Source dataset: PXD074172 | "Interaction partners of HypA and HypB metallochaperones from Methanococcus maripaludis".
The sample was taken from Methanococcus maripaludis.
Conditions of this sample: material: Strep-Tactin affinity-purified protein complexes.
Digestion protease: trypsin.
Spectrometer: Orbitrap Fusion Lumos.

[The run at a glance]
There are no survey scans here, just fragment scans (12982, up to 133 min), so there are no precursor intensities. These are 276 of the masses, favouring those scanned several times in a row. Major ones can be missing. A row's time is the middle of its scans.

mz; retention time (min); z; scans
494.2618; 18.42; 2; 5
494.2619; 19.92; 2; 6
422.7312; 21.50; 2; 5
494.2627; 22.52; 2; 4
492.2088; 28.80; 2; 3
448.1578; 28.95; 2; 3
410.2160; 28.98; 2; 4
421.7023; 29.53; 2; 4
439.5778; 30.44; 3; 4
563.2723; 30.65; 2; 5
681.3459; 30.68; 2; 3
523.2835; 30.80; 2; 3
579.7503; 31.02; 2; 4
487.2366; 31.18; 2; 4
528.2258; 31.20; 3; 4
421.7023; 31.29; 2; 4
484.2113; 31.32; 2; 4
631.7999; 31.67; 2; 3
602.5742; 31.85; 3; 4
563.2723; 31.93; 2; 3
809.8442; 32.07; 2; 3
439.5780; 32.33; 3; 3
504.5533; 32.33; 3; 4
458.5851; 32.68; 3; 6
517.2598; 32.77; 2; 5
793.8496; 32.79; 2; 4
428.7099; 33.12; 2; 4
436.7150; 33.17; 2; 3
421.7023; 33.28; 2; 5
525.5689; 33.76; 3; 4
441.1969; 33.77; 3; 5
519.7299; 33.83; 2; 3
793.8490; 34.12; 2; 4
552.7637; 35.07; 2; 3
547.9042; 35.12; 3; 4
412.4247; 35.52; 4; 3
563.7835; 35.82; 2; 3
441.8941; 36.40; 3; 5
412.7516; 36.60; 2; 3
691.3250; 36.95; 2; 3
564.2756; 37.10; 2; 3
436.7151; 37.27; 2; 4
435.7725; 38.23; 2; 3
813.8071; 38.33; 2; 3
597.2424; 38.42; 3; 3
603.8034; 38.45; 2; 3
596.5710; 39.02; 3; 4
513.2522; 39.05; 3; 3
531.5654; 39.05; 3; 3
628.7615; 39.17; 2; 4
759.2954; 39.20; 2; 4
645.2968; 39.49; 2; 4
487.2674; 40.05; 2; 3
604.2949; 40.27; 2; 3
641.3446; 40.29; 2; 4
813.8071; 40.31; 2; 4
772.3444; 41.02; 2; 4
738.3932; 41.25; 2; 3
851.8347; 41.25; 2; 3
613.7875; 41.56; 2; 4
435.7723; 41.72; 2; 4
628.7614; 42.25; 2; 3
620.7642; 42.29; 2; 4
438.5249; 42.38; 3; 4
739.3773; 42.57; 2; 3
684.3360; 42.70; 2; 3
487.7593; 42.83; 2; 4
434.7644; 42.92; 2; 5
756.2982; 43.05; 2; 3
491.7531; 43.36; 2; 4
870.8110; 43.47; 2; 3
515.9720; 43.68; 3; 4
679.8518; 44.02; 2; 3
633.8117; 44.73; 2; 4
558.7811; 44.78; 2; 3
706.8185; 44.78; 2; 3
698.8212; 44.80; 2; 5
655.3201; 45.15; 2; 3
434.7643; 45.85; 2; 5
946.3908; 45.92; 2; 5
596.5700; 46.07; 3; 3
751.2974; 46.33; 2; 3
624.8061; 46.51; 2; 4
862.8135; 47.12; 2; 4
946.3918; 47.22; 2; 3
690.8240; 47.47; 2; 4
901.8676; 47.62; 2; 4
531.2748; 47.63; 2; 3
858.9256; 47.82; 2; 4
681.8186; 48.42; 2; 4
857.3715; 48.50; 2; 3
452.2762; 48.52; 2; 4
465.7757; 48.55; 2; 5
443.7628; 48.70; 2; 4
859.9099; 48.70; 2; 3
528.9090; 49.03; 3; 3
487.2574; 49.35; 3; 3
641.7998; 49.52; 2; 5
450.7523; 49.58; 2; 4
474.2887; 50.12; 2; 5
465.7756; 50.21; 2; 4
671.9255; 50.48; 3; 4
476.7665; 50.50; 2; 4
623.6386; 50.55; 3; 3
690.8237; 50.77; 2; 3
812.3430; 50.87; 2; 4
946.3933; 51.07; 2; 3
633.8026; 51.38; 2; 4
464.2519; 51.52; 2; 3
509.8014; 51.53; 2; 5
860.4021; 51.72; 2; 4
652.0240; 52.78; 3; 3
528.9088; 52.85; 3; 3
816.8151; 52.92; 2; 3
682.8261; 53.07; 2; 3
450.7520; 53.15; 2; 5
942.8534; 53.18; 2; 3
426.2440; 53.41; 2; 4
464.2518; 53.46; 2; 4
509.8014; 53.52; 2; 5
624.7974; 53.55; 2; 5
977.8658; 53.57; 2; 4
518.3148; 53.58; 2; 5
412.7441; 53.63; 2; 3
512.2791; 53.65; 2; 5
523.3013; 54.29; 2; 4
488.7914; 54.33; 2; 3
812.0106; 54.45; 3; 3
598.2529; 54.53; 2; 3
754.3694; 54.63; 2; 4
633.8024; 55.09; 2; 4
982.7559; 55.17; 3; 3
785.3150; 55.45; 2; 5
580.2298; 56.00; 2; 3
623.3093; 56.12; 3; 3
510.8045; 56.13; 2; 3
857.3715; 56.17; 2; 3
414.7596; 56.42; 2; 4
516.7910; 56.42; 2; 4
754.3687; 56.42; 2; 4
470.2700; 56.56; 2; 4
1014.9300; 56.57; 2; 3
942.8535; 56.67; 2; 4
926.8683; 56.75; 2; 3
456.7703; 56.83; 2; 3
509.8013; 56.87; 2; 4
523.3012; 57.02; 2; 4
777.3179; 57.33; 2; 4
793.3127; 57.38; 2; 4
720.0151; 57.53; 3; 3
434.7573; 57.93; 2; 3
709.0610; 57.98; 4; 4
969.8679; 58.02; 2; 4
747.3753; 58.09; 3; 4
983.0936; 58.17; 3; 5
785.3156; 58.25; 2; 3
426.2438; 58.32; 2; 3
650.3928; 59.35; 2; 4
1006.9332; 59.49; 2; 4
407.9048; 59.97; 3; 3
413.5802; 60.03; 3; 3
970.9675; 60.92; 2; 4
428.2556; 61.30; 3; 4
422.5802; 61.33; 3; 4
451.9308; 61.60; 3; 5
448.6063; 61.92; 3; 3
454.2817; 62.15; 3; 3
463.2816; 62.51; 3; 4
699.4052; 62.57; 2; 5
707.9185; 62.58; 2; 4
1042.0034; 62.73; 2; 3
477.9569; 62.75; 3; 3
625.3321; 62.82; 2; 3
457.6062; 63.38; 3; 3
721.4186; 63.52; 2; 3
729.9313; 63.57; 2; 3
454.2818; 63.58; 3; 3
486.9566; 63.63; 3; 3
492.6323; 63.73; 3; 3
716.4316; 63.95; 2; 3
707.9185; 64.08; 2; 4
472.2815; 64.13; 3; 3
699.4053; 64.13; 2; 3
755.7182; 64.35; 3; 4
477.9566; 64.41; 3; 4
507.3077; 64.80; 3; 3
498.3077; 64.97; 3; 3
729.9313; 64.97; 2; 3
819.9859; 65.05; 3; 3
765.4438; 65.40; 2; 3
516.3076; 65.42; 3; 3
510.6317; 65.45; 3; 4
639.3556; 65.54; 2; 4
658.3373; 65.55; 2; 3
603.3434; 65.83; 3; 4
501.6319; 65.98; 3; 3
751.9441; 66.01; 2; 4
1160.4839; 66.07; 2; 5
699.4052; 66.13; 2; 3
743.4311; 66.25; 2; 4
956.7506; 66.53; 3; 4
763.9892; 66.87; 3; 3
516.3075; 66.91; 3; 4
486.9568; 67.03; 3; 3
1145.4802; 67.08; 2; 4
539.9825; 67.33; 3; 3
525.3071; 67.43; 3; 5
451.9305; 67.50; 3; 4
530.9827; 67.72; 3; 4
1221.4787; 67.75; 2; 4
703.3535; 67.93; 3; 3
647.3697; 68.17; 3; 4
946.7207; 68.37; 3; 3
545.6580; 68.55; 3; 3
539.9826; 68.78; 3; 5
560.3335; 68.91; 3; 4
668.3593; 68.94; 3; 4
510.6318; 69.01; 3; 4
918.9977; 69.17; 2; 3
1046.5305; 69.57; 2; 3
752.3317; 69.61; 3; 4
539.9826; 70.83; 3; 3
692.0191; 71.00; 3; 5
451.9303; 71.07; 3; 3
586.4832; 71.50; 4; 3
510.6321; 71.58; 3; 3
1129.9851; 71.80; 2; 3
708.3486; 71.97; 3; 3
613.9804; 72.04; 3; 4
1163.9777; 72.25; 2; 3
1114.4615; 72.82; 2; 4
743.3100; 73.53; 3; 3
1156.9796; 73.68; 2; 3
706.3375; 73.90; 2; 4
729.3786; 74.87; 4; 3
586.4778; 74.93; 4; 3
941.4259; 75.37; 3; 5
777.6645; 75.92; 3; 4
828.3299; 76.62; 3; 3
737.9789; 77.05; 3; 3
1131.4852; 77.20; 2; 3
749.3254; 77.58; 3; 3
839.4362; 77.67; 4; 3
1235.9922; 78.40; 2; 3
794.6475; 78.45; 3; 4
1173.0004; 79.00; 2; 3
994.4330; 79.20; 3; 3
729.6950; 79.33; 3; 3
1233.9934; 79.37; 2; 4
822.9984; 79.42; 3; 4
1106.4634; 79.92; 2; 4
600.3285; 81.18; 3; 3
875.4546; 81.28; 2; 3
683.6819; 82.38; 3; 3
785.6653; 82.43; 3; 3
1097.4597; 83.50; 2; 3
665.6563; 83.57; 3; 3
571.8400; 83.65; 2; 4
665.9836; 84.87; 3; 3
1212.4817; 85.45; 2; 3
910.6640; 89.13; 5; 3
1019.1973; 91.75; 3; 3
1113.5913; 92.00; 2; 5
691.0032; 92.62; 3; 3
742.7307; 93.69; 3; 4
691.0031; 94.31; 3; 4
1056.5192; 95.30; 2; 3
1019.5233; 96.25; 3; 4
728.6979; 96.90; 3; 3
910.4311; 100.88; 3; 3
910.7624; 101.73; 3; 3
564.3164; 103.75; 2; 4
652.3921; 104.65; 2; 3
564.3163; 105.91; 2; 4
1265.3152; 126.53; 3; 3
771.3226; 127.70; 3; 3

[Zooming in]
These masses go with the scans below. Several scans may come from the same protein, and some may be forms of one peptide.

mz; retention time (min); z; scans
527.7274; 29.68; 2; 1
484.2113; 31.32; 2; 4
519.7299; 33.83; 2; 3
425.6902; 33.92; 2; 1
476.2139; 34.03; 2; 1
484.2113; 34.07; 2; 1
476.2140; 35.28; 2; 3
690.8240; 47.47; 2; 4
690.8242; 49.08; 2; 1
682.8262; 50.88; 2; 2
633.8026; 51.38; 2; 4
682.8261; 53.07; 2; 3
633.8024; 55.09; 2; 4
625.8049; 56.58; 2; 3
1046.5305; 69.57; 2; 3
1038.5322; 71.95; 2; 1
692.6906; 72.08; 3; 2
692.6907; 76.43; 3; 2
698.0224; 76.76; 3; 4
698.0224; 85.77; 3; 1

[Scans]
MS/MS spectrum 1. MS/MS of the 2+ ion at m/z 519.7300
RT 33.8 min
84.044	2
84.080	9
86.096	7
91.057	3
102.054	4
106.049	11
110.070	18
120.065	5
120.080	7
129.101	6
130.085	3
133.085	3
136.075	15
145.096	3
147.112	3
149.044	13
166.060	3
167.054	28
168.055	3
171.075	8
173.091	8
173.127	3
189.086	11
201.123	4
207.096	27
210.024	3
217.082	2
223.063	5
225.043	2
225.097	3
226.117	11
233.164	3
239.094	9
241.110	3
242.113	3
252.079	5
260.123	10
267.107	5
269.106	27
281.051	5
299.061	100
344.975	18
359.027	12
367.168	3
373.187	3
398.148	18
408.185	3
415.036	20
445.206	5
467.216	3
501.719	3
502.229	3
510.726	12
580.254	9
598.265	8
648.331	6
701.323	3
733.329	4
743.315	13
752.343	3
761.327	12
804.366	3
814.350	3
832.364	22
Interpreted peaks:
106.05 y1+ +S
207.10 y2+ +T
269.11 b2+ +MH
398.15 b3+ +E
598.27 b5+ +LS
761.33 b6+ +Y
832.36 b7+ +A
189.09 y2-H2O+
260.12 y3-H2O+
752.34 y7-H2O+
445.21 y8-H2O++
580.25 b5-H2O+
743.32 b6-H2O+
814.35 b7-H2O+
241.11 a2+
733.33 a6+
804.37 a7+
510.73 precursor-H2O++
145.10 internal-AT-CO
173.09 internal-AT
173.13 internal-LS-CO
201.12 internal-LS
267.11 internal-HE
84.04 imm. E-H2O
86.10 imm. L/I
102.05 imm. E
110.07 imm. H
136.08 imm. Y
Best hit: MHELSYATS (confidence 99%)
Source protein: Hydrogenase maturation factor HypA (hypA, Q6M0H0)

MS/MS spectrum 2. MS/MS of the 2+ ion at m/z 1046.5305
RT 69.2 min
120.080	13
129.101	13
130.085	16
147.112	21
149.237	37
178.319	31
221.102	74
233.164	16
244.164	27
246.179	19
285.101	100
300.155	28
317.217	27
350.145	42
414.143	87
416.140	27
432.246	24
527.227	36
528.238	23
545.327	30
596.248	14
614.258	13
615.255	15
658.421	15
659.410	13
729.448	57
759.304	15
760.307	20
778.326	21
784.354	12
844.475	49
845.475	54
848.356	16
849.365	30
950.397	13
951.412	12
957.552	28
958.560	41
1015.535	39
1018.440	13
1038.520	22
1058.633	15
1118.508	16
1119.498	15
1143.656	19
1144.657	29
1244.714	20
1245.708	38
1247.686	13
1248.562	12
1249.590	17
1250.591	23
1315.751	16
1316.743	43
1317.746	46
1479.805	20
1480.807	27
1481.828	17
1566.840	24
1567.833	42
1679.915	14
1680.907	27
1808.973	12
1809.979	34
Interpreted peaks:
147.11 y1+ +K
246.18 y2+ +V
317.22 y3+ +A
432.25 y4+ +D
545.33 y5+ +L
729.45 y7+ +AI
844.48 y8+ +N[+0.9840]
957.55 y9+ +L
1143.66 y11+ +SV
1244.71 y12+ +T
1315.75 y13+ +A
285.10 b2+ +M[+15.9949]H
414.14 b3+ +E
527.23 b4+ +L
614.26 b5+ +S
848.36 b7+ +YA
129.10 y1-H2O+
130.09 y1-NH3+
221.10 b2-CH4SO+
350.15 b3-CH4SO+
596.25 b5-H2O+
759.30 b6-H2O+
784.35 b7-CH4SO+
300.16 internal-LN[+0.9840]A
845.48 y8+ 13C
Best hit: M[+15.9949]HELSYATSVLN[+0.9840]AILDAVK (confidence 90%) / MH[+15.9949]ELSYATSVLN[+0.9840]AILDAVK (confidence 10%)
Source protein: Hydrogenase maturation factor HypA (hypA, Q6M0H0)

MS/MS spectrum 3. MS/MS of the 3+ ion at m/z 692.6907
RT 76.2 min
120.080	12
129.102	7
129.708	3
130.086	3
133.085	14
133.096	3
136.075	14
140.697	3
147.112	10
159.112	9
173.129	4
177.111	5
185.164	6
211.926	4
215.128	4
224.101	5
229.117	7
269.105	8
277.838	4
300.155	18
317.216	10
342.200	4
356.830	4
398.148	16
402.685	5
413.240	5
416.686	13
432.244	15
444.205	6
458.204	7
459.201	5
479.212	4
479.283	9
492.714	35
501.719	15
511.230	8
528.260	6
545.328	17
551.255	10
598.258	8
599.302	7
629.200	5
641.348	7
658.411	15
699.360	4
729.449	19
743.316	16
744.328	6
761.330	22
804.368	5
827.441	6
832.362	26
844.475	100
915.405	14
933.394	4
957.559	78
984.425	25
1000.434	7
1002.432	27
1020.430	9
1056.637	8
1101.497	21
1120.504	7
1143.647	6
Against scan 2, this peptide measures about 16.00 Da lighter. Recurring here: that scan's y1+, y3+, y4+, y5+, y7+, y8+, y9+ and y11+. Shifted by that mass: that scan's b2+ to 269.11, b3+ to 398.15, b4+ to 511.23, b5+ to 598.26, b7+ to 832.36.
Interpreted peaks:
147.11 y1+ +K
317.22 y3+ +AV
159.11 y3++
432.24 y4+ +D
545.33 y5+ +L
658.41 y6+ +I
729.45 y7+ +A
844.48 y8+ +N[+0.9840]
957.56 y9+ +L
479.28 y9++
1056.64 y10+ +V
1143.65 y11+ +S
269.11 b2+ +MH
398.15 b3+ +E
511.23 b4+ +L
598.26 b5+ +S
761.33 b6+ +Y
832.36 b7+ +A
416.69 b7++
129.10 y1-H2O+
130.09 y1-NH3+
827.44 y8-NH3+
743.32 b6-H2O+
915.41 b8-H2O+
458.20 b8-H2O++
1002.43 b9-H2O+
501.72 b9-H2O++
1101.50 b10-H2O+
551.26 b10-H2O++
804.37 a7+
229.12 internal-LN[+0.9840]
300.16 internal-LN[+0.9840]A
342.20 internal-ILD
413.24 internal-LN[+0.9840]AI
136.08 imm. Y
Best hit: MHELSYATSVLN[+0.9840]AILDAVK (confidence 99%)
Source protein: Hydrogenase maturation factor HypA (hypA, Q6M0H0)

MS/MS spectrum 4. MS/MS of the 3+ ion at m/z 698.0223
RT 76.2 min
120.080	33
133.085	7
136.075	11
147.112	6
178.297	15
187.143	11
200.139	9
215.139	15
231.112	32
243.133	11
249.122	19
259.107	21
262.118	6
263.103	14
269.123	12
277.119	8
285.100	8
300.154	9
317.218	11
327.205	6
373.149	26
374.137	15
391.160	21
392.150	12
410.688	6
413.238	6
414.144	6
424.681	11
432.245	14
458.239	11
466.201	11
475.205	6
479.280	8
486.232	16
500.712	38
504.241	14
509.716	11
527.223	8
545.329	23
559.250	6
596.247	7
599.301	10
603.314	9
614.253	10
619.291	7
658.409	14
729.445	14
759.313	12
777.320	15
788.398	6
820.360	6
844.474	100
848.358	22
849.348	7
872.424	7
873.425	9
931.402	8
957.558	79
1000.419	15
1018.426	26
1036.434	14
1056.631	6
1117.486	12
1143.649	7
The same neutral mass as scan 2, at another charge, but 7 min later. Shared peaks include that scan's y1+, y3+, y4+, y5+, y7+, y8+, y9+ and y11+.
Interpreted peaks:
147.11 y1+ +K
317.22 y3+ +AV
432.25 y4+ +D
545.33 y5+ +L
658.41 y6+ +I
729.45 y7+ +A
844.47 y8+ +N[+0.9840]
957.56 y9+ +L
479.28 y9++
1056.63 y10+ +V
1143.65 y11+ +S
285.10 b2+ +M[+15.9949]H
414.14 b3+ +E
527.22 b4+ +L
614.25 b5+ +S
777.32 b6+ +Y
848.36 b7+ +A
424.68 b7++
475.21 b8++ +T
1036.43 b9+ +S
596.25 b5-H2O+
759.31 b6-H2O+
931.40 b8-H2O+
466.20 b8-H2O++
1018.43 b9-H2O+
509.72 b9-H2O++
1117.49 b10-H2O+
559.25 b10-H2O++
820.36 a7+
215.14 internal-EL-CO
243.13 internal-EL
300.15 internal-LN[+0.9840]A
413.24 internal-LN[+0.9840]AI
136.08 imm. Y
Best hit: M[+15.9949]HELSYATSVLN[+0.9840]AILDAVK (confidence 95%)
Source protein: Hydrogenase maturation factor HypA (hypA, Q6M0H0)

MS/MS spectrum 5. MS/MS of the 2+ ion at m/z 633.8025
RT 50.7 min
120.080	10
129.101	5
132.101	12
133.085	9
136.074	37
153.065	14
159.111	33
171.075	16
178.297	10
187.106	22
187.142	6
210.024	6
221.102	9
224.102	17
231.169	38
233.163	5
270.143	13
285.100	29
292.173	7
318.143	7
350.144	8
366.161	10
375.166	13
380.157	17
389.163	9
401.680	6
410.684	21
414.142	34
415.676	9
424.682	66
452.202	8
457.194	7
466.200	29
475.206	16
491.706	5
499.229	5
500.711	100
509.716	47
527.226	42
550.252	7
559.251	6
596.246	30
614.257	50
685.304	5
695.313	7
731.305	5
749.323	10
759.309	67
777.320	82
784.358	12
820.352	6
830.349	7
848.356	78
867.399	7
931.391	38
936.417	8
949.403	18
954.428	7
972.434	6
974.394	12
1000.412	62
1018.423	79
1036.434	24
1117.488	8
Relative to scan 4, this peptide measures about 825.45 Da lighter. The peaks in common include that scan's b3+, b4+, b5+, b6+, b7+, b7++, b8++ and b9+. Shifted by that mass: that scan's y9+ to 132.10 (y1+ here), y10+ to 231.17 (y2+ here).
Interpreted peaks:
132.10 y1+ +L
231.17 y2+ +V
285.10 b2+ +M[+15.9949]H
414.14 b3+ +E
527.23 b4+ +L
614.26 b5+ +S
777.32 b6+ +Y
389.16 b6++
848.36 b7+ +A
424.68 b7++
949.40 b8+ +T
475.21 b8++
1036.43 b9+ +S
221.10 b2-CH4SO+
350.14 b3-CH4SO+
596.25 b5-H2O+
759.31 b6-H2O+
380.16 b6-H2O++
784.36 b7-CH4SO+
830.35 b7-H2O+
415.68 b7-H2O++
931.39 b8-H2O+
466.20 b8-H2O++
972.43 b9-CH4SO+
1018.42 b9-H2O+
509.72 b9-H2O++
1117.49 b10-H2O+
559.25 b10-H2O++
499.23 a4+
749.32 a6+
159.11 internal-SV-CO
187.11 internal-SV
136.07 imm. Y
Best hit: M[+15.9949]HELSYATSVL (confidence 95%) / MH[+15.9949]ELSYATSVL (confidence 5%)
Source protein: Hydrogenase maturation factor HypA (hypA, Q6M0H0)

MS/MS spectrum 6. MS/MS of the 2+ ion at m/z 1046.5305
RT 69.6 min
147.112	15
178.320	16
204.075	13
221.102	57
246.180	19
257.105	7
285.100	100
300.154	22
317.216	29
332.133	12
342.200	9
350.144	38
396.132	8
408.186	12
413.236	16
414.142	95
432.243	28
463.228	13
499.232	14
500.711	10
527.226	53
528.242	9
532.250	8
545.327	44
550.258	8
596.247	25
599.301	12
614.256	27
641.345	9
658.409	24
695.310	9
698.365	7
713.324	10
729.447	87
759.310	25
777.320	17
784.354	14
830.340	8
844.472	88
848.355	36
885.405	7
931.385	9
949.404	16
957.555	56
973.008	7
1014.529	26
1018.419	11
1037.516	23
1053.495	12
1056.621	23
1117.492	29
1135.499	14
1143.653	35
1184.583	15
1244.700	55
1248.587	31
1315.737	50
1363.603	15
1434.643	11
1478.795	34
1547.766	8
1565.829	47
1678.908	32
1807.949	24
Same precursor as scan 2 and at about the same time. Shared peaks include that scan's y4+, y5+, y7+, y8+, y9+, y11+, y12+ and y13+.
Interpreted peaks:
147.11 y1+ +K
246.18 y2+ +V
317.22 y3+ +A
432.24 y4+ +D
545.33 y5+ +L
658.41 y6+ +I
729.45 y7+ +A
844.47 y8+ +N[+0.9840]
957.56 y9+ +L
1056.62 y10+ +V
1143.65 y11+ +S
1244.70 y12+ +T
1315.74 y13+ +A
1478.80 y14+ +Y
1565.83 y15+ +S
1678.91 y16+ +L
1807.95 y17+ +E
973.01 y18++ +H
285.10 b2+ +M[+15.9949]H
414.14 b3+ +E
527.23 b4+ +L
614.26 b5+ +S
777.32 b6+ +Y
848.36 b7+ +A
949.40 b8+ +T
1135.50 b10+ +SV
1248.59 b11+ +L
1363.60 b12+ +N[+0.9840]
1434.64 b13+ +A
221.10 b2-CH4SO+
350.14 b3-CH4SO+
396.13 b3-H2O+
463.23 b4-CH4SO+
550.26 b5-CH4SO+
596.25 b5-H2O+
713.32 b6-CH4SO+
759.31 b6-H2O+
784.35 b7-CH4SO+
830.34 b7-H2O+
885.41 b8-CH4SO+
931.39 b8-H2O+
1018.42 b9-H2O+
1117.49 b10-H2O+
1184.58 b11-CH4SO+
257.11 a2+
499.23 a4+
1014.53 precursor-CH4SO++
1037.52 precursor-H2O++
300.15 internal-LN[+0.9840]A
342.20 internal-ILD
413.24 internal-LN[+0.9840]AI
Best hit: M[+15.9949]HELSYATSVLN[+0.9840]AILDAVK (confidence 75%) / MH[+15.9949]ELSYATSVLN[+0.9840]AILDAVK (confidence 20%)
Source protein: Hydrogenase maturation factor HypA (hypA, Q6M0H0)

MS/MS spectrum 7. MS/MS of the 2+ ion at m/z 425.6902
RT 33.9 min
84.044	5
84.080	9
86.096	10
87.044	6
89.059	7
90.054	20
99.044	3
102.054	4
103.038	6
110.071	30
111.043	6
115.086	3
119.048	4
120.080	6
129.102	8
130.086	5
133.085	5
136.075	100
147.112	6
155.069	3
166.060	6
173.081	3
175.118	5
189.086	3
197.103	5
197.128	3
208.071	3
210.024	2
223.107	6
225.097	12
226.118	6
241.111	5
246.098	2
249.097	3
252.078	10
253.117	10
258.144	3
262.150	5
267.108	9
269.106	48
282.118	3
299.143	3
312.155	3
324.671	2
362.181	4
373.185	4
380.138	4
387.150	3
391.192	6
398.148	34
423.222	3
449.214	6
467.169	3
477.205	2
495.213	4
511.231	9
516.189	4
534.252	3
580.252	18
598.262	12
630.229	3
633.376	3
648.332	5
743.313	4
Against scan 1, the neutral mass is about 188.08 Da lighter. Recurring here: that scan's b2+, b3+ and b5+.
Interpreted peaks:
90.05 y1+ +A
253.12 y2+ +Y
269.11 b2+ +MH
398.15 b3+ +E
511.23 b4+ +L
598.26 b5+ +S
380.14 b3-H2O+
580.25 b5-H2O+
743.31 b6-H2O+
241.11 a2+
249.10 internal-HE-H2O
267.11 internal-HE
84.04 imm. E-H2O
86.10 imm. L/I
102.05 imm. E
110.07 imm. H
136.08 imm. Y
Best hit: MHELSYA (confidence 95%)
Source protein: Hydrogenase maturation factor HypA (hypA, Q6M0H0)

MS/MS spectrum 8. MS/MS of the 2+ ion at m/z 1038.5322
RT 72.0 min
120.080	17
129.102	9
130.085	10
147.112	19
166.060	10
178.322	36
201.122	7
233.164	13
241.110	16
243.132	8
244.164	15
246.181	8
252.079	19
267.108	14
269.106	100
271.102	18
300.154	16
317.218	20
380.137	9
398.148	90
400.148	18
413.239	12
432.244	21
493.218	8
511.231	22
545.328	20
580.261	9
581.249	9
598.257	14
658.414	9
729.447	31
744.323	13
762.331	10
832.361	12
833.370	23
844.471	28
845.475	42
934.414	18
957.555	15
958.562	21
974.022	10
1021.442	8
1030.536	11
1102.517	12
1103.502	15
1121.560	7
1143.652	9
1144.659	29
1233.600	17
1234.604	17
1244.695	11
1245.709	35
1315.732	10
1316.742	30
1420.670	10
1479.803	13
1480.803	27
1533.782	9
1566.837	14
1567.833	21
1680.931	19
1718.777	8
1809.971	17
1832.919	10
The same neutral mass as scan 3, in a different charge state, but 4 min earlier. Shared peaks include that scan's y3+, y4+, y5+, y6+, y7+, y8+, y9+ and y11+.
Interpreted peaks:
147.11 y1+ +K
246.18 y2+ +V
317.22 y3+ +A
432.24 y4+ +D
545.33 y5+ +L
658.41 y6+ +I
729.45 y7+ +A
844.47 y8+ +N[+0.9840]
957.56 y9+ +L
1143.65 y11+ +SV
1244.70 y12+ +T
1315.73 y13+ +A
269.11 b2+ +MH
398.15 b3+ +E
511.23 b4+ +L
598.26 b5+ +S
832.36 b7+ +YA
129.10 y1-H2O+
130.09 y1-NH3+
380.14 b3-H2O+
493.22 b4-H2O+
241.11 a2+
201.12 internal-LS
243.13 internal-EL
267.11 internal-HE
300.15 internal-LN[+0.9840]A
413.24 internal-LN[+0.9840]AI
Best hit: MHELSYATSVLN[+0.9840]AILDAVK (confidence 99%)
Source protein: Hydrogenase maturation factor HypA (hypA, Q6M0H0)

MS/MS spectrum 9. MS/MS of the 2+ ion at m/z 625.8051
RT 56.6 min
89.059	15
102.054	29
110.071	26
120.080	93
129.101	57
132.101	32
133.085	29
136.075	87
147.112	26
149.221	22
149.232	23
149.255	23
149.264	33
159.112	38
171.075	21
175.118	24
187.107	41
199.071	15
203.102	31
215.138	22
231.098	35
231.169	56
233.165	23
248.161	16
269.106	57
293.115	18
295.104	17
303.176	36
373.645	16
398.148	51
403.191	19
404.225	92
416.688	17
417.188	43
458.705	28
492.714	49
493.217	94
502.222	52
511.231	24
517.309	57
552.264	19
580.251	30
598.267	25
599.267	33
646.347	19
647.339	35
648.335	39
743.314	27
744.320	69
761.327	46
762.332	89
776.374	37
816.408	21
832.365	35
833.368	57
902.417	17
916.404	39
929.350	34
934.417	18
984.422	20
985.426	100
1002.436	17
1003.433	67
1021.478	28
Compared with scan 5, the neutral mass is about 15.99 Da lighter. Recurring here: that scan's y1+ and y2+. Shifted by that mass: scan 5's b2+ to 269.11, b3+ to 398.15, b4+ to 511.23, b5+ to 598.27, b6+ to 761.33.
Interpreted peaks:
132.10 y1+ +L
231.17 y2+ +V
269.11 b2+ +MH
398.15 b3+ +E
511.23 b4+ +L
598.27 b5+ +S
761.33 b6+ +Y
832.37 b7+ +A
416.69 b7++
493.22 b4-H2O+
580.25 b5-H2O+
743.31 b6-H2O+
1002.44 b9-H2O+
102.05 imm. E
110.07 imm. H
136.08 imm. Y
Best hit: MHELSYATSVL (confidence 99%)
Source protein: Hydrogenase maturation factor HypA (hypA, Q6M0H0)

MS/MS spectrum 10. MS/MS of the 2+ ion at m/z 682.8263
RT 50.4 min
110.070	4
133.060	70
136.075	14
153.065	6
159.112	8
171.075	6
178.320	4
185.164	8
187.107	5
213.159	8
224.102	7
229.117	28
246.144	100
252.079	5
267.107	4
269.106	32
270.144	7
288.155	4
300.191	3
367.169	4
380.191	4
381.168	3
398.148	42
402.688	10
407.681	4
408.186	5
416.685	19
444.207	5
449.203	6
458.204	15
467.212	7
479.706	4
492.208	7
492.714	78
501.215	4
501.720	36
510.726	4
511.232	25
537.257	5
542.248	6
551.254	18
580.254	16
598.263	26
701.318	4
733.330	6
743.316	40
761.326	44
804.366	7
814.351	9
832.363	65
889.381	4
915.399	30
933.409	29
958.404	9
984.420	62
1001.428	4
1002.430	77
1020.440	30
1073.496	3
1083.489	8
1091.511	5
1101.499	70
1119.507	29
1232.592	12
Relative to scan 9, the neutral mass is about 114.04 Da heavier. The peaks in common include scan 9's b2+, b3+, b4+, b5+, b6+, b7+ and b7++. Moved by the same mass: scan 9's y1+ to 246.14 (y2+ here).
Interpreted peaks:
133.06 y1+ +N
246.14 y2+ +L
269.11 b2+ +MH
398.15 b3+ +E
511.23 b4+ +L
598.26 b5+ +S
761.33 b6+ +Y
381.17 b6++
832.36 b7+ +A
416.69 b7++
933.41 b8+ +T
467.21 b8++
1020.44 b9+ +S
510.73 b9++
1119.51 b10+ +V
1232.59 b11+ +L
229.12 y2-NH3+
580.25 b5-H2O+
743.32 b6-H2O+
814.35 b7-H2O+
407.68 b7-H2O++
915.40 b8-H2O+
458.20 b8-H2O++
1002.43 b9-H2O+
501.72 b9-H2O++
1101.50 b10-H2O+
551.25 b10-H2O++
733.33 a6+
804.37 a7+
1091.51 a10+
159.11 internal-SV-CO
185.16 internal-VL-CO
187.11 internal-SV
213.16 internal-VL
267.11 internal-HE
270.14 internal-TSV-H2O
288.16 internal-TSV
300.19 internal-SVL
380.19 internal-HEL
110.07 imm. H
136.08 imm. Y
Best hit: MHELSYATSVLN (confidence 99%)
Source protein: Hydrogenase maturation factor HypA (hypA, Q6M0H0)

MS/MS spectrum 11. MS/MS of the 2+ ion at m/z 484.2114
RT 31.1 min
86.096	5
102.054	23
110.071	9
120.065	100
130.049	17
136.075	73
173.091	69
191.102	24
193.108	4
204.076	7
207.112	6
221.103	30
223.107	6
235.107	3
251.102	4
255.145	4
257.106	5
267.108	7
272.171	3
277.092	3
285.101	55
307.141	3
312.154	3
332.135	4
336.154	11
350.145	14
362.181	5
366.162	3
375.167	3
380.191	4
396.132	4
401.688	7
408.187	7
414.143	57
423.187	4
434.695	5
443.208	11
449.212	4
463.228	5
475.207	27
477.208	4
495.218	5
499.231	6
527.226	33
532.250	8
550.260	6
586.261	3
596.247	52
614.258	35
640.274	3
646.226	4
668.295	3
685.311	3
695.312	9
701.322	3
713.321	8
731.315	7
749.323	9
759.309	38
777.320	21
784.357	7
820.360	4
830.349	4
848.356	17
Against scan 5, this peptide measures about 299.18 Da lighter. Recurring here: scan 5's b2+, b3+, b4+, b5+, b6+ and b7+.
Interpreted peaks:
120.07 y1+ +T
191.10 y2+ +A
285.10 b2+ +M[+15.9949]H
414.14 b3+ +E
527.23 b4+ +L
614.26 b5+ +S
777.32 b6+ +Y
848.36 b7+ +A
102.05 y1-H2O+
173.09 y2-H2O+
336.15 y3-H2O+
423.19 y4-H2O+
401.69 y7-H2O++
221.10 b2-CH4SO+
350.15 b3-CH4SO+
396.13 b3-H2O+
463.23 b4-CH4SO+
550.26 b5-CH4SO+
596.25 b5-H2O+
713.32 b6-CH4SO+
759.31 b6-H2O+
784.36 b7-CH4SO+
830.35 b7-H2O+
257.11 a2+
499.23 a4+
586.26 a5+
749.32 a6+
820.36 a7+
475.21 precursor-H2O++
207.11 internal-YA-CO
223.11 internal-SY-CO
235.11 internal-YA
251.10 internal-SY
267.11 internal-HE
362.18 internal-HEL-H2O
380.19 internal-HEL
86.10 imm. L/I
110.07 imm. H
136.08 imm. Y
Best hit: M[+15.9949]HELSYAT (confidence 95%)
Source protein: Hydrogenase maturation factor HypA (hypA, Q6M0H0)

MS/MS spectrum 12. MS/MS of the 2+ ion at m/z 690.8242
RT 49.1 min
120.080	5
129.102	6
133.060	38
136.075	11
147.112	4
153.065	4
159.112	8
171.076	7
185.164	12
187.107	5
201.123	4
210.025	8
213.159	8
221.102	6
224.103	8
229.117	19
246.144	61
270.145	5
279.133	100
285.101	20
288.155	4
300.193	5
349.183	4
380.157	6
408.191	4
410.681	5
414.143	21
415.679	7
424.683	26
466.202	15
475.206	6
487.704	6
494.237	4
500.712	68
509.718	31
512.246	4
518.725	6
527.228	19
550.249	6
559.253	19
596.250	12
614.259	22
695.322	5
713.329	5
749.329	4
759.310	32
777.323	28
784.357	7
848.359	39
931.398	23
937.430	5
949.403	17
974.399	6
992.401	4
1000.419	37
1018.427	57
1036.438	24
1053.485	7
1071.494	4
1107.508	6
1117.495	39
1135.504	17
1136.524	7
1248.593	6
Relative to scan 10, the neutral mass is about 16.00 Da heavier. Recurring here: scan 10's y1+ and y2+. Shifted by that mass: that scan's b2+ to 285.10, b3+ to 414.14, b4+ to 527.23, b5+ to 614.26, b6+ to 777.32.
Interpreted peaks:
133.06 y1+ +N
246.14 y2+ +L
285.10 b2+ +M[+15.9949]H
414.14 b3+ +E
527.23 b4+ +L
614.26 b5+ +S
777.32 b6+ +Y
848.36 b7+ +A
424.68 b7++
949.40 b8+ +T
475.21 b8++
1036.44 b9+ +S
518.73 b9++
1135.50 b10+ +V
1248.59 b11+ +L
229.12 y2-NH3+
221.10 b2-CH4SO+
596.25 b5-H2O+
713.33 b6-CH4SO+
759.31 b6-H2O+
380.16 b6-H2O++
784.36 b7-CH4SO+
415.68 b7-H2O++
931.40 b8-H2O+
466.20 b8-H2O++
1018.43 b9-H2O+
509.72 b9-H2O++
1117.50 b10-H2O+
559.25 b10-H2O++
749.33 a6+
1107.51 a10+
159.11 internal-SV-CO
185.16 internal-VL-CO
187.11 internal-SV
201.12 internal-LS
213.16 internal-VL
270.15 internal-TSV-H2O
288.16 internal-TSV
300.19 internal-SVL
136.08 imm. Y
Best hit: M[+15.9949]HELSYATSVLN (confidence 85%) / MH[+15.9949]ELSYATSVLN (confidence 15%)
Source protein: Hydrogenase maturation factor HypA (hypA, Q6M0H0)

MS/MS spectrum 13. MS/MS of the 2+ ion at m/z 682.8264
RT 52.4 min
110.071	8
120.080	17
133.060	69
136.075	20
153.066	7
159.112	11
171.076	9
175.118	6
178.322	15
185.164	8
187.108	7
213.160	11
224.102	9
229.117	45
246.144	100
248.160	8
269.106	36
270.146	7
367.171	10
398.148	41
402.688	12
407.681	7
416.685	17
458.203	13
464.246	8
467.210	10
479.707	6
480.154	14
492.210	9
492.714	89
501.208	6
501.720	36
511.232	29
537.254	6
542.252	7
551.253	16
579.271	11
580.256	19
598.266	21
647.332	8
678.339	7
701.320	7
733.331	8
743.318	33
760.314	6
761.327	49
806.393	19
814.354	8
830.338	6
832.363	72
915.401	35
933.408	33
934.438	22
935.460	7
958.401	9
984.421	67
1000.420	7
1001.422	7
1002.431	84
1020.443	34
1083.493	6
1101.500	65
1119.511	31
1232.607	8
The same precursor as scan 10, but 2 min later. The peaks in common include that scan's b7+, b7++, b8+, b8++, b9+, b10+, y1+ and y2+.
Interpreted peaks:
133.06 y1+ +N
246.14 y2+ +L
269.11 b2+ +MH
398.15 b3+ +E
511.23 b4+ +L
598.27 b5+ +S
761.33 b6+ +Y
832.36 b7+ +A
416.69 b7++
933.41 b8+ +T
467.21 b8++
1020.44 b9+ +S
1119.51 b10+ +V
229.12 y2-NH3+
580.26 b5-H2O+
743.32 b6-H2O+
814.35 b7-H2O+
407.68 b7-H2O++
915.40 b8-H2O+
458.20 b8-H2O++
1002.43 b9-H2O+
501.72 b9-H2O++
1101.50 b10-H2O+
551.25 b10-H2O++
733.33 a6+
159.11 internal-SV-CO
185.16 internal-VL-CO
187.11 internal-SV
213.16 internal-VL
110.07 imm. H
136.08 imm. Y
Best hit: MHELSYATSVLN (confidence 99%)
Source protein: Hydrogenase maturation factor HypA (hypA, Q6M0H0)

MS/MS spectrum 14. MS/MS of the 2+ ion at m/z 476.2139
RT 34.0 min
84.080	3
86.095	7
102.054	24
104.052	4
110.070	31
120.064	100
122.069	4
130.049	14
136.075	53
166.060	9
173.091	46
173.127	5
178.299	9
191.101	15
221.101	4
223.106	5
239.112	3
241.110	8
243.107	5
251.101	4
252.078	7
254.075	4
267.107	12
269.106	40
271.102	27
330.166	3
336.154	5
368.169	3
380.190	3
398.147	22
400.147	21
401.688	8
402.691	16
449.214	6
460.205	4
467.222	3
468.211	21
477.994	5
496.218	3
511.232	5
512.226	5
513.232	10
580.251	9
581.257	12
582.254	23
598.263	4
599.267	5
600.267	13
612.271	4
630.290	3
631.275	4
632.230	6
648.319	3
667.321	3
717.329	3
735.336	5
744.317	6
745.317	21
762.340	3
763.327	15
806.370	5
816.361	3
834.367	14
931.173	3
Relative to scan 11, the neutral mass is about 16.00 Da lighter. The peaks in common include that scan's y1+ and y2+. Shifted by that mass: scan 11's b2+ to 269.11, b3+ to 398.15, b4+ to 511.23, b5+ to 598.26.
Interpreted peaks:
120.06 y1+ +T
191.10 y2+ +A
269.11 b2+ +MH
398.15 b3+ +E
511.23 b4+ +L
598.26 b5+ +S
102.05 y1-H2O+
173.09 y2-H2O+
336.15 y3-H2O+
401.69 y7-H2O++
580.25 b5-H2O+
241.11 a2+
223.11 internal-SY-CO
239.11 internal-HE-CO
251.10 internal-SY
267.11 internal-HE
330.17 internal-ELS
380.19 internal-HEL
467.22 internal-HELS
86.10 imm. L/I
104.05 imm. M
110.07 imm. H
136.08 imm. Y
Best hit: MHELSYAT (confidence 99%)
Source protein: Hydrogenase maturation factor HypA (hypA, Q6M0H0)

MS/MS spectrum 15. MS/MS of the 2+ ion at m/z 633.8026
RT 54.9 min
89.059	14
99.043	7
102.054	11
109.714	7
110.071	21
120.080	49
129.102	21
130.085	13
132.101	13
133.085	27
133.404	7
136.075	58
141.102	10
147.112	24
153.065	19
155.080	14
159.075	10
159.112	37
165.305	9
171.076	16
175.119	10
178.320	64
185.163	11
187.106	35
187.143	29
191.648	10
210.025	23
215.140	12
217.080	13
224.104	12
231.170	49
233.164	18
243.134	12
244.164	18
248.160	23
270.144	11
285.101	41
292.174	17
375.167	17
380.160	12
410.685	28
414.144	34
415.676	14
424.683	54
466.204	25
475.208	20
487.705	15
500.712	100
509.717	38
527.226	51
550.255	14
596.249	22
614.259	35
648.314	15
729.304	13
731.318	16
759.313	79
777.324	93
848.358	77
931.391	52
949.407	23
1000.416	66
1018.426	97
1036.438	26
Same precursor as scan 5, but 4 min later. The peaks in common include that scan's b6+, b7+, b7++, b8+, b8++, b9+, y1+ and y2+.
Interpreted peaks:
132.10 y1+ +L
231.17 y2+ +V
285.10 b2+ +M[+15.9949]H
414.14 b3+ +E
527.23 b4+ +L
614.26 b5+ +S
777.32 b6+ +Y
848.36 b7+ +A
424.68 b7++
949.41 b8+ +T
475.21 b8++
1036.44 b9+ +S
596.25 b5-H2O+
759.31 b6-H2O+
380.16 b6-H2O++
415.68 b7-H2O++
931.39 b8-H2O+
466.20 b8-H2O++
1018.43 b9-H2O+
509.72 b9-H2O++
159.11 internal-SV-CO
187.11 internal-SV
215.14 internal-EL-CO
243.13 internal-EL
102.05 imm. E
110.07 imm. H
136.08 imm. Y
Best hit: M[+15.9949]HELSYATSVL (confidence 85%) / MH[+15.9949]ELSYATSVL (confidence 15%)
Source protein: Hydrogenase maturation factor HypA (hypA, Q6M0H0)

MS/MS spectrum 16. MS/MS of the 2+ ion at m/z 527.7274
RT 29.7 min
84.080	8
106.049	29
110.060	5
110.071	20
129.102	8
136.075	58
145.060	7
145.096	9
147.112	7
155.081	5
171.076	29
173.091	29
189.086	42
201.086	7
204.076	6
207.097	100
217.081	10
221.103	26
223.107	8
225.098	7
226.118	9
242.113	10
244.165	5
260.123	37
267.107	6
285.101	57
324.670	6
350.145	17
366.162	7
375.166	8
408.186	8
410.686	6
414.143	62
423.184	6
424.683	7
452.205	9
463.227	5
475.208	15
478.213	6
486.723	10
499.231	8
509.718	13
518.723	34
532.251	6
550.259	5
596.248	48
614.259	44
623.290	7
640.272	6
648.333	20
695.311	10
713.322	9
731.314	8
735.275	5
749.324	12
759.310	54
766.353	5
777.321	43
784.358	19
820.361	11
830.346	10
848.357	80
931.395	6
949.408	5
Compared with scan 1, this peptide measures about 15.99 Da heavier. Shared peaks include that scan's y1+ and y2+. Moved by the same mass: that scan's b2+ to 285.10, b3+ to 414.14, b5+ to 614.26, b6+ to 777.32, b7+ to 848.36.
Interpreted peaks:
106.05 y1+ +S
207.10 y2+ +T
285.10 b2+ +M[+15.9949]H
414.14 b3+ +E
614.26 b5+ +LS
777.32 b6+ +Y
848.36 b7+ +A
424.68 b7++
949.41 b8+ +T
475.21 b8++
189.09 y2-H2O+
260.12 y3-H2O+
423.18 y4-H2O+
221.10 b2-CH4SO+
350.15 b3-CH4SO+
463.23 b4-CH4SO+
550.26 b5-CH4SO+
596.25 b5-H2O+
713.32 b6-CH4SO+
759.31 b6-H2O+
784.36 b7-CH4SO+
830.35 b7-H2O+
931.40 b8-H2O+
749.32 a6+
820.36 a7+
518.72 precursor-H2O++
145.10 internal-AT-CO
155.08 internal-AT-H2O
173.09 internal-AT
267.11 internal-HE
110.07 imm. H
136.08 imm. Y
Best hit: M[+15.9949]HELSYATS (confidence 90%) / MH[+15.9949]ELSYATS (confidence 5%)
Source protein: Hydrogenase maturation factor HypA (hypA, Q6M0H0)

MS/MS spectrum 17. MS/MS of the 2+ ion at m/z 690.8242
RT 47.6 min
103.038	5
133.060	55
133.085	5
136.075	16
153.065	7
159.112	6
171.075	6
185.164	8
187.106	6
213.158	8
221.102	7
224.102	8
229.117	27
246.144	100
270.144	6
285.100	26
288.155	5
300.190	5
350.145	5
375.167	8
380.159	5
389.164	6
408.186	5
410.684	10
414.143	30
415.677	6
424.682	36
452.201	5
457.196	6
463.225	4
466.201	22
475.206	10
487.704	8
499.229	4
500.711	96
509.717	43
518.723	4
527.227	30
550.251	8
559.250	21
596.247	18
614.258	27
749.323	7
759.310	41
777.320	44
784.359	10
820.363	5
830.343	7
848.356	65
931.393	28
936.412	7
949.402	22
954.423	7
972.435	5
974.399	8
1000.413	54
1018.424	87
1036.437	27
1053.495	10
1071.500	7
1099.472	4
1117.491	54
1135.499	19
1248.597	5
Same precursor as scan 12. Shared peaks include that scan's b8+, b8++, b9+, b9++, b10+, b11+, y1+ and y2+.
Interpreted peaks:
133.06 y1+ +N
246.14 y2+ +L
285.10 b2+ +M[+15.9949]H
414.14 b3+ +E
527.23 b4+ +L
614.26 b5+ +S
777.32 b6+ +Y
389.16 b6++
848.36 b7+ +A
424.68 b7++
949.40 b8+ +T
475.21 b8++
1036.44 b9+ +S
518.72 b9++
1135.50 b10+ +V
1248.60 b11+ +L
229.12 y2-NH3+
221.10 b2-CH4SO+
350.15 b3-CH4SO+
463.23 b4-CH4SO+
596.25 b5-H2O+
759.31 b6-H2O+
380.16 b6-H2O++
784.36 b7-CH4SO+
830.34 b7-H2O+
415.68 b7-H2O++
931.39 b8-H2O+
466.20 b8-H2O++
972.44 b9-CH4SO+
1018.42 b9-H2O+
509.72 b9-H2O++
1071.50 b10-CH4SO+
1117.49 b10-H2O+
559.25 b10-H2O++
499.23 a4+
749.32 a6+
820.36 a7+
159.11 internal-SV-CO
185.16 internal-VL-CO
187.11 internal-SV
213.16 internal-VL
270.14 internal-TSV-H2O
288.16 internal-TSV
300.19 internal-SVL
136.08 imm. Y
Best hit: M[+15.9949]HELSYATSVLN (confidence 90%) / MH[+15.9949]ELSYATSVLN (confidence 5%)
Source protein: Hydrogenase maturation factor HypA (hypA, Q6M0H0)

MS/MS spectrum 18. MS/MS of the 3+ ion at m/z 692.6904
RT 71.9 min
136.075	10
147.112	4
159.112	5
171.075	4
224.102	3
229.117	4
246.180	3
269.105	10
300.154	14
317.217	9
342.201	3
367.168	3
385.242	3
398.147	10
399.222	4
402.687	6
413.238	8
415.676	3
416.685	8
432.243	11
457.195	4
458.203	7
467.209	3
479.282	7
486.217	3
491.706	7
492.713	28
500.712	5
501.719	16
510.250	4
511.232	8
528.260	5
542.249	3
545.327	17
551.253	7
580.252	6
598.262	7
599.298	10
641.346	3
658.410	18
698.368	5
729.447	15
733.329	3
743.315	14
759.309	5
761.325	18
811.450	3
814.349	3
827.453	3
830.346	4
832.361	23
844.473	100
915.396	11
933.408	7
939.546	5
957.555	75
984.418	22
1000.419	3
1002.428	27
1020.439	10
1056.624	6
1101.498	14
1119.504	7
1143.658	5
The same neutral mass as scan 8, at another charge and at about the same time. The peaks in common include scan 8's y3+, y4+, y5+, y6+, y7+, y8+, y9+ and y11+.
Interpreted peaks:
147.11 y1+ +K
246.18 y2+ +V
317.22 y3+ +A
159.11 y3++
432.24 y4+ +D
545.33 y5+ +L
658.41 y6+ +I
729.45 y7+ +A
844.47 y8+ +N[+0.9840]
957.56 y9+ +L
479.28 y9++
1056.62 y10+ +V
1143.66 y11+ +S
269.11 b2+ +MH
398.15 b3+ +E
511.23 b4+ +L
598.26 b5+ +S
761.33 b6+ +Y
832.36 b7+ +A
416.69 b7++
933.41 b8+ +T
467.21 b8++
1020.44 b9+ +S
1119.50 b10+ +V
827.45 y8-NH3+
939.55 y9-H2O+
580.25 b5-H2O+
743.32 b6-H2O+
814.35 b7-H2O+
915.40 b8-H2O+
458.20 b8-H2O++
1002.43 b9-H2O+
501.72 b9-H2O++
1101.50 b10-H2O+
551.25 b10-H2O++
733.33 a6+
229.12 internal-LN[+0.9840]
300.15 internal-LN[+0.9840]A
342.20 internal-ILD
399.22 internal-VLN[+0.9840]A
413.24 internal-LN[+0.9840]AI
136.08 imm. Y
Best hit: MHELSYATSVLN[+0.9840]AILDAVK (confidence 99%)
Source protein: Hydrogenase maturation factor HypA (hypA, Q6M0H0)

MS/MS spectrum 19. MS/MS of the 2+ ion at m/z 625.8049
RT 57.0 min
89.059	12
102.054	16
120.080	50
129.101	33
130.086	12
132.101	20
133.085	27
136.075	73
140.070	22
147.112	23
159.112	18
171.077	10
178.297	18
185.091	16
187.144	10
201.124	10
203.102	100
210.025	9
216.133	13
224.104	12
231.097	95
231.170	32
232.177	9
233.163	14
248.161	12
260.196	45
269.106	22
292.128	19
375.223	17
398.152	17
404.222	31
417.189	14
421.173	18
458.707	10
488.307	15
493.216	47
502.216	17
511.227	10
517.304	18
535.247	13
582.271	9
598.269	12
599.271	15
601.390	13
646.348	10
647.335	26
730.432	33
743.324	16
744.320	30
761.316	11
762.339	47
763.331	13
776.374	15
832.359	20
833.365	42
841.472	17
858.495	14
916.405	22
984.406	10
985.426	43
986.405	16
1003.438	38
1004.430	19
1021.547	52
The same precursor as scan 9 and at about the same time. The peaks in common include that scan's b2+, b3+, b4+, b5+, b6+, b7+, y1+ and y2+.
Interpreted peaks:
132.10 y1+ +L
231.17 y2+ +V
269.11 b2+ +MH
398.15 b3+ +E
511.23 b4+ +L
598.27 b5+ +S
761.32 b6+ +Y
832.36 b7+ +A
493.22 b4-H2O+
743.32 b6-H2O+
102.05 imm. E
136.08 imm. Y
Best hit: MHELSYATSVL (confidence 99%)
Source protein: Hydrogenase maturation factor HypA (hypA, Q6M0H0)

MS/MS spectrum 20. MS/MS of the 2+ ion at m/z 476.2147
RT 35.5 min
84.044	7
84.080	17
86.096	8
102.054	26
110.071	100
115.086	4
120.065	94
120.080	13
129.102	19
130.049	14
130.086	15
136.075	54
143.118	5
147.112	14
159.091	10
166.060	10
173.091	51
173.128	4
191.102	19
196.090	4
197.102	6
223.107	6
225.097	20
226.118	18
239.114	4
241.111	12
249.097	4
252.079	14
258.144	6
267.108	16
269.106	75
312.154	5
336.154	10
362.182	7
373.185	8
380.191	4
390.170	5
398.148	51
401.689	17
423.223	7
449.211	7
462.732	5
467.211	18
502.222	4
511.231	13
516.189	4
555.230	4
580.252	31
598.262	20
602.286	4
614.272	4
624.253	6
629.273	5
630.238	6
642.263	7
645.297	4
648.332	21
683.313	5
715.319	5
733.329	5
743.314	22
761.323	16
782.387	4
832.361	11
The same precursor as scan 14, but 2 min later. The peaks in common include that scan's b2+, b3+, b4+, b5+, y1+ and y2+.
Interpreted peaks:
120.07 y1+ +T
191.10 y2+ +A
269.11 b2+ +MH
398.15 b3+ +E
511.23 b4+ +L
598.26 b5+ +S
761.32 b6+ +Y
832.36 b7+ +A
102.05 y1-H2O+
173.09 y2-H2O+
336.15 y3-H2O+
401.69 y7-H2O++
580.25 b5-H2O+
743.31 b6-H2O+
241.11 a2+
733.33 a6+
467.21 precursor-H2O++
239.11 internal-HE-CO
249.10 internal-HE-H2O
267.11 internal-HE
362.18 internal-HEL-H2O
380.19 internal-HEL
84.04 imm. E-H2O
86.10 imm. L/I
110.07 imm. H
136.08 imm. Y
Best hit: MHELSYAT (confidence 99%)
Source protein: Hydrogenase maturation factor HypA (hypA, Q6M0H0)

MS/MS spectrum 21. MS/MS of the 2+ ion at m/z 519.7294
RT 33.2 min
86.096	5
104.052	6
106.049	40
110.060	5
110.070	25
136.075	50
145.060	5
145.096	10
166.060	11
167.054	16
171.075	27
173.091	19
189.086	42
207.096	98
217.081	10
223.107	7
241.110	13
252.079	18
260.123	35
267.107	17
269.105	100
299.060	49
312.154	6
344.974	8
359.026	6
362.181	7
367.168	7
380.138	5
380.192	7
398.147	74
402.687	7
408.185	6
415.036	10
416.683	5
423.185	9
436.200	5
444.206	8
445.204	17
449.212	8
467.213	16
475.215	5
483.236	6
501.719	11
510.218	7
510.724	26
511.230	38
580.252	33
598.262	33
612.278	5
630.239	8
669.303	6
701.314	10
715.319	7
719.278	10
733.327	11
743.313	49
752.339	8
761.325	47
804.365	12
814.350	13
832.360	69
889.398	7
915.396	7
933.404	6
The same precursor as scan 1. Recurring here: scan 1's b2+, b3+, b5+, b6+, b7+, y1+ and y2+.
Interpreted peaks:
106.05 y1+ +S
207.10 y2+ +T
269.11 b2+ +MH
398.15 b3+ +E
511.23 b4+ +L
598.26 b5+ +S
761.33 b6+ +Y
832.36 b7+ +A
416.68 b7++
933.40 b8+ +T
467.21 b8++
189.09 y2-H2O+
260.12 y3-H2O+
423.19 y4-H2O+
510.22 y5-H2O+
752.34 y7-H2O+
889.40 y8-H2O+
445.20 y8-H2O++
380.14 b3-H2O+
580.25 b5-H2O+
743.31 b6-H2O+
814.35 b7-H2O+
915.40 b8-H2O+
241.11 a2+
483.24 a4+
733.33 a6+
804.37 a7+
510.72 precursor-H2O++
145.10 internal-AT-CO
173.09 internal-AT
267.11 internal-HE
362.18 internal-HEL-H2O
380.19 internal-HEL
86.10 imm. L/I
104.05 imm. M
110.07 imm. H
136.08 imm. Y
Best hit: MHELSYATS (confidence 99%)
Source protein: Hydrogenase maturation factor HypA (hypA, Q6M0H0)

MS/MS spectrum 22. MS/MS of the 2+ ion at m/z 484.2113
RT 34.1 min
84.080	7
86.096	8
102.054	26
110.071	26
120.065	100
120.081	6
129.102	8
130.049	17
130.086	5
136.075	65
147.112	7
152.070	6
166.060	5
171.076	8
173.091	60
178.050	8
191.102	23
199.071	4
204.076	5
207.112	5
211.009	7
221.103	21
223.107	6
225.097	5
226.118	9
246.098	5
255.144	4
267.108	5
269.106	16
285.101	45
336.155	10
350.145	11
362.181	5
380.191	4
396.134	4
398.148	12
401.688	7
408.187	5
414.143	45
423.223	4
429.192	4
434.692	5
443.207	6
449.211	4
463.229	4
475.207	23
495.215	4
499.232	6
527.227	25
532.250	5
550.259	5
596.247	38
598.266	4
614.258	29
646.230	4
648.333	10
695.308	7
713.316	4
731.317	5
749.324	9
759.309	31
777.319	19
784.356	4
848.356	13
Same precursor as scan 11, but 3 min later. Shared peaks include scan 11's b2+, b3+, b4+, b5+, b6+, b7+, y1+ and y2+.
Interpreted peaks:
120.07 y1+ +T
191.10 y2+ +A
285.10 b2+ +M[+15.9949]H
414.14 b3+ +E
527.23 b4+ +L
614.26 b5+ +S
777.32 b6+ +Y
848.36 b7+ +A
102.05 y1-H2O+
173.09 y2-H2O+
336.16 y3-H2O+
401.69 y7-H2O++
221.10 b2-CH4SO+
350.15 b3-CH4SO+
396.13 b3-H2O+
463.23 b4-CH4SO+
550.26 b5-CH4SO+
596.25 b5-H2O+
759.31 b6-H2O+
784.36 b7-CH4SO+
499.23 a4+
749.32 a6+
475.21 precursor-H2O++
267.11 internal-HE
362.18 internal-HEL-H2O
380.19 internal-HEL
86.10 imm. L/I
110.07 imm. H
136.08 imm. Y
Best hit: M[+15.9949]HELSYAT (confidence 90%) / MH[+15.9949]ELSYAT (confidence 5%)
Source protein: Hydrogenase maturation factor HypA (hypA, Q6M0H0)

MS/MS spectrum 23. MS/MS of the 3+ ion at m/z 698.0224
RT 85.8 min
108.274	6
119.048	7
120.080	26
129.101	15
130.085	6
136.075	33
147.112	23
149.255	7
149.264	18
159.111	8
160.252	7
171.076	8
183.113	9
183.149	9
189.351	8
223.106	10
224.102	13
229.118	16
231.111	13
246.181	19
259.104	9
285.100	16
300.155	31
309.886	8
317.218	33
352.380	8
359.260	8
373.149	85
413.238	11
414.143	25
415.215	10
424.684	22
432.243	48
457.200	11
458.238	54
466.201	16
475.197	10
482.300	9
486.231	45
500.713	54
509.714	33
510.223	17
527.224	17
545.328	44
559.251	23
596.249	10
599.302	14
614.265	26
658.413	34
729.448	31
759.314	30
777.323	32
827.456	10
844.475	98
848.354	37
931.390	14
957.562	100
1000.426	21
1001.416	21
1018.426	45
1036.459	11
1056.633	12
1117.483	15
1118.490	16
Same precursor as scan 4, but 10 min later. Recurring here: that scan's y3+, y4+, y5+, y6+, y7+, y8+, y9+ and y10+.
Interpreted peaks:
147.11 y1+ +K
246.18 y2+ +V
317.22 y3+ +A
159.11 y3++
432.24 y4+ +D
545.33 y5+ +L
658.41 y6+ +I
729.45 y7+ +A
844.48 y8+ +N[+0.9840]
957.56 y9+ +L
1056.63 y10+ +V
285.10 b2+ +M[+15.9949]H
414.14 b3+ +E
527.22 b4+ +L
614.27 b5+ +S
777.32 b6+ +Y
848.35 b7+ +A
424.68 b7++
129.10 y1-H2O+
130.09 y1-NH3+
415.22 y4-NH3+
827.46 y8-NH3+
596.25 b5-H2O+
759.31 b6-H2O+
931.39 b8-H2O+
466.20 b8-H2O++
1018.43 b9-H2O+
509.71 b9-H2O++
1117.48 b10-H2O+
559.25 b10-H2O++
229.12 internal-LN[+0.9840]
300.16 internal-LN[+0.9840]A
413.24 internal-LN[+0.9840]AI
136.08 imm. Y
1118.49 b10-H2O+ 13C
Best hit: M[+15.9949]HELSYATSVLN[+0.9840]AILDAVK (confidence 90%) / MH[+15.9949]ELSYATSVLN[+0.9840]AILDAVK (confidence 5%)
Source protein: Hydrogenase maturation factor HypA (hypA, Q6M0H0)

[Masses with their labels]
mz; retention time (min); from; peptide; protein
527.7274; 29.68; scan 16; M[+15.9949]HELSYATS (site uncertain); hypA
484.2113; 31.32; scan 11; M[+15.9949]HELSYAT; hypA
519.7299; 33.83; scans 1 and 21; MHELSYATS; hypA
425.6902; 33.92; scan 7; MHELSYA; hypA
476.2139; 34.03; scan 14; MHELSYAT; hypA
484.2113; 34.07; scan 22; M[+15.9949]HELSYAT (site uncertain); hypA
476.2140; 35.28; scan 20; MHELSYAT; hypA
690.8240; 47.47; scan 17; M[+15.9949]HELSYATSVLN (site uncertain); hypA
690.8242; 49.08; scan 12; M[+15.9949]HELSYATSVLN (site uncertain); hypA
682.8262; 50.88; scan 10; MHELSYATSVLN; hypA
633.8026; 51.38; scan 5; M[+15.9949]HELSYATSVL (site uncertain); hypA
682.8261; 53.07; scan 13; MHELSYATSVLN; hypA
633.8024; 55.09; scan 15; M[+15.9949]HELSYATSVL (site uncertain); hypA
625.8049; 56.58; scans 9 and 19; MHELSYATSVL; hypA
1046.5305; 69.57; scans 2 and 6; M[+15.9949]HELSYATSVLN[+0.9840]AILDAVK (site uncertain); hypA
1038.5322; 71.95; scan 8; MHELSYATSVLN[+0.9840]AILDAVK; hypA
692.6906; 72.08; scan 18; MHELSYATSVLN[+0.9840]AILDAVK; hypA
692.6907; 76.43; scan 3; MHELSYATSVLN[+0.9840]AILDAVK; hypA
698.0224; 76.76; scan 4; M[+15.9949]HELSYATSVLN[+0.9840]AILDAVK; hypA
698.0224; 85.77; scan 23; M[+15.9949]HELSYATSVLN[+0.9840]AILDAVK (site uncertain); hypA

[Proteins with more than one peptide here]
- Scans 1, 2, 3, 4, 5, 6, 7, 8, 9, 10, 11, 12, 13, 14, 15, 16, 17, 18, 19, 20, 21, 22 and 23: 6 peptides of Hydrogenase maturation factor HypA (hypA, Q6M0H0). These scans cover residues 1-19 of its 126 residues.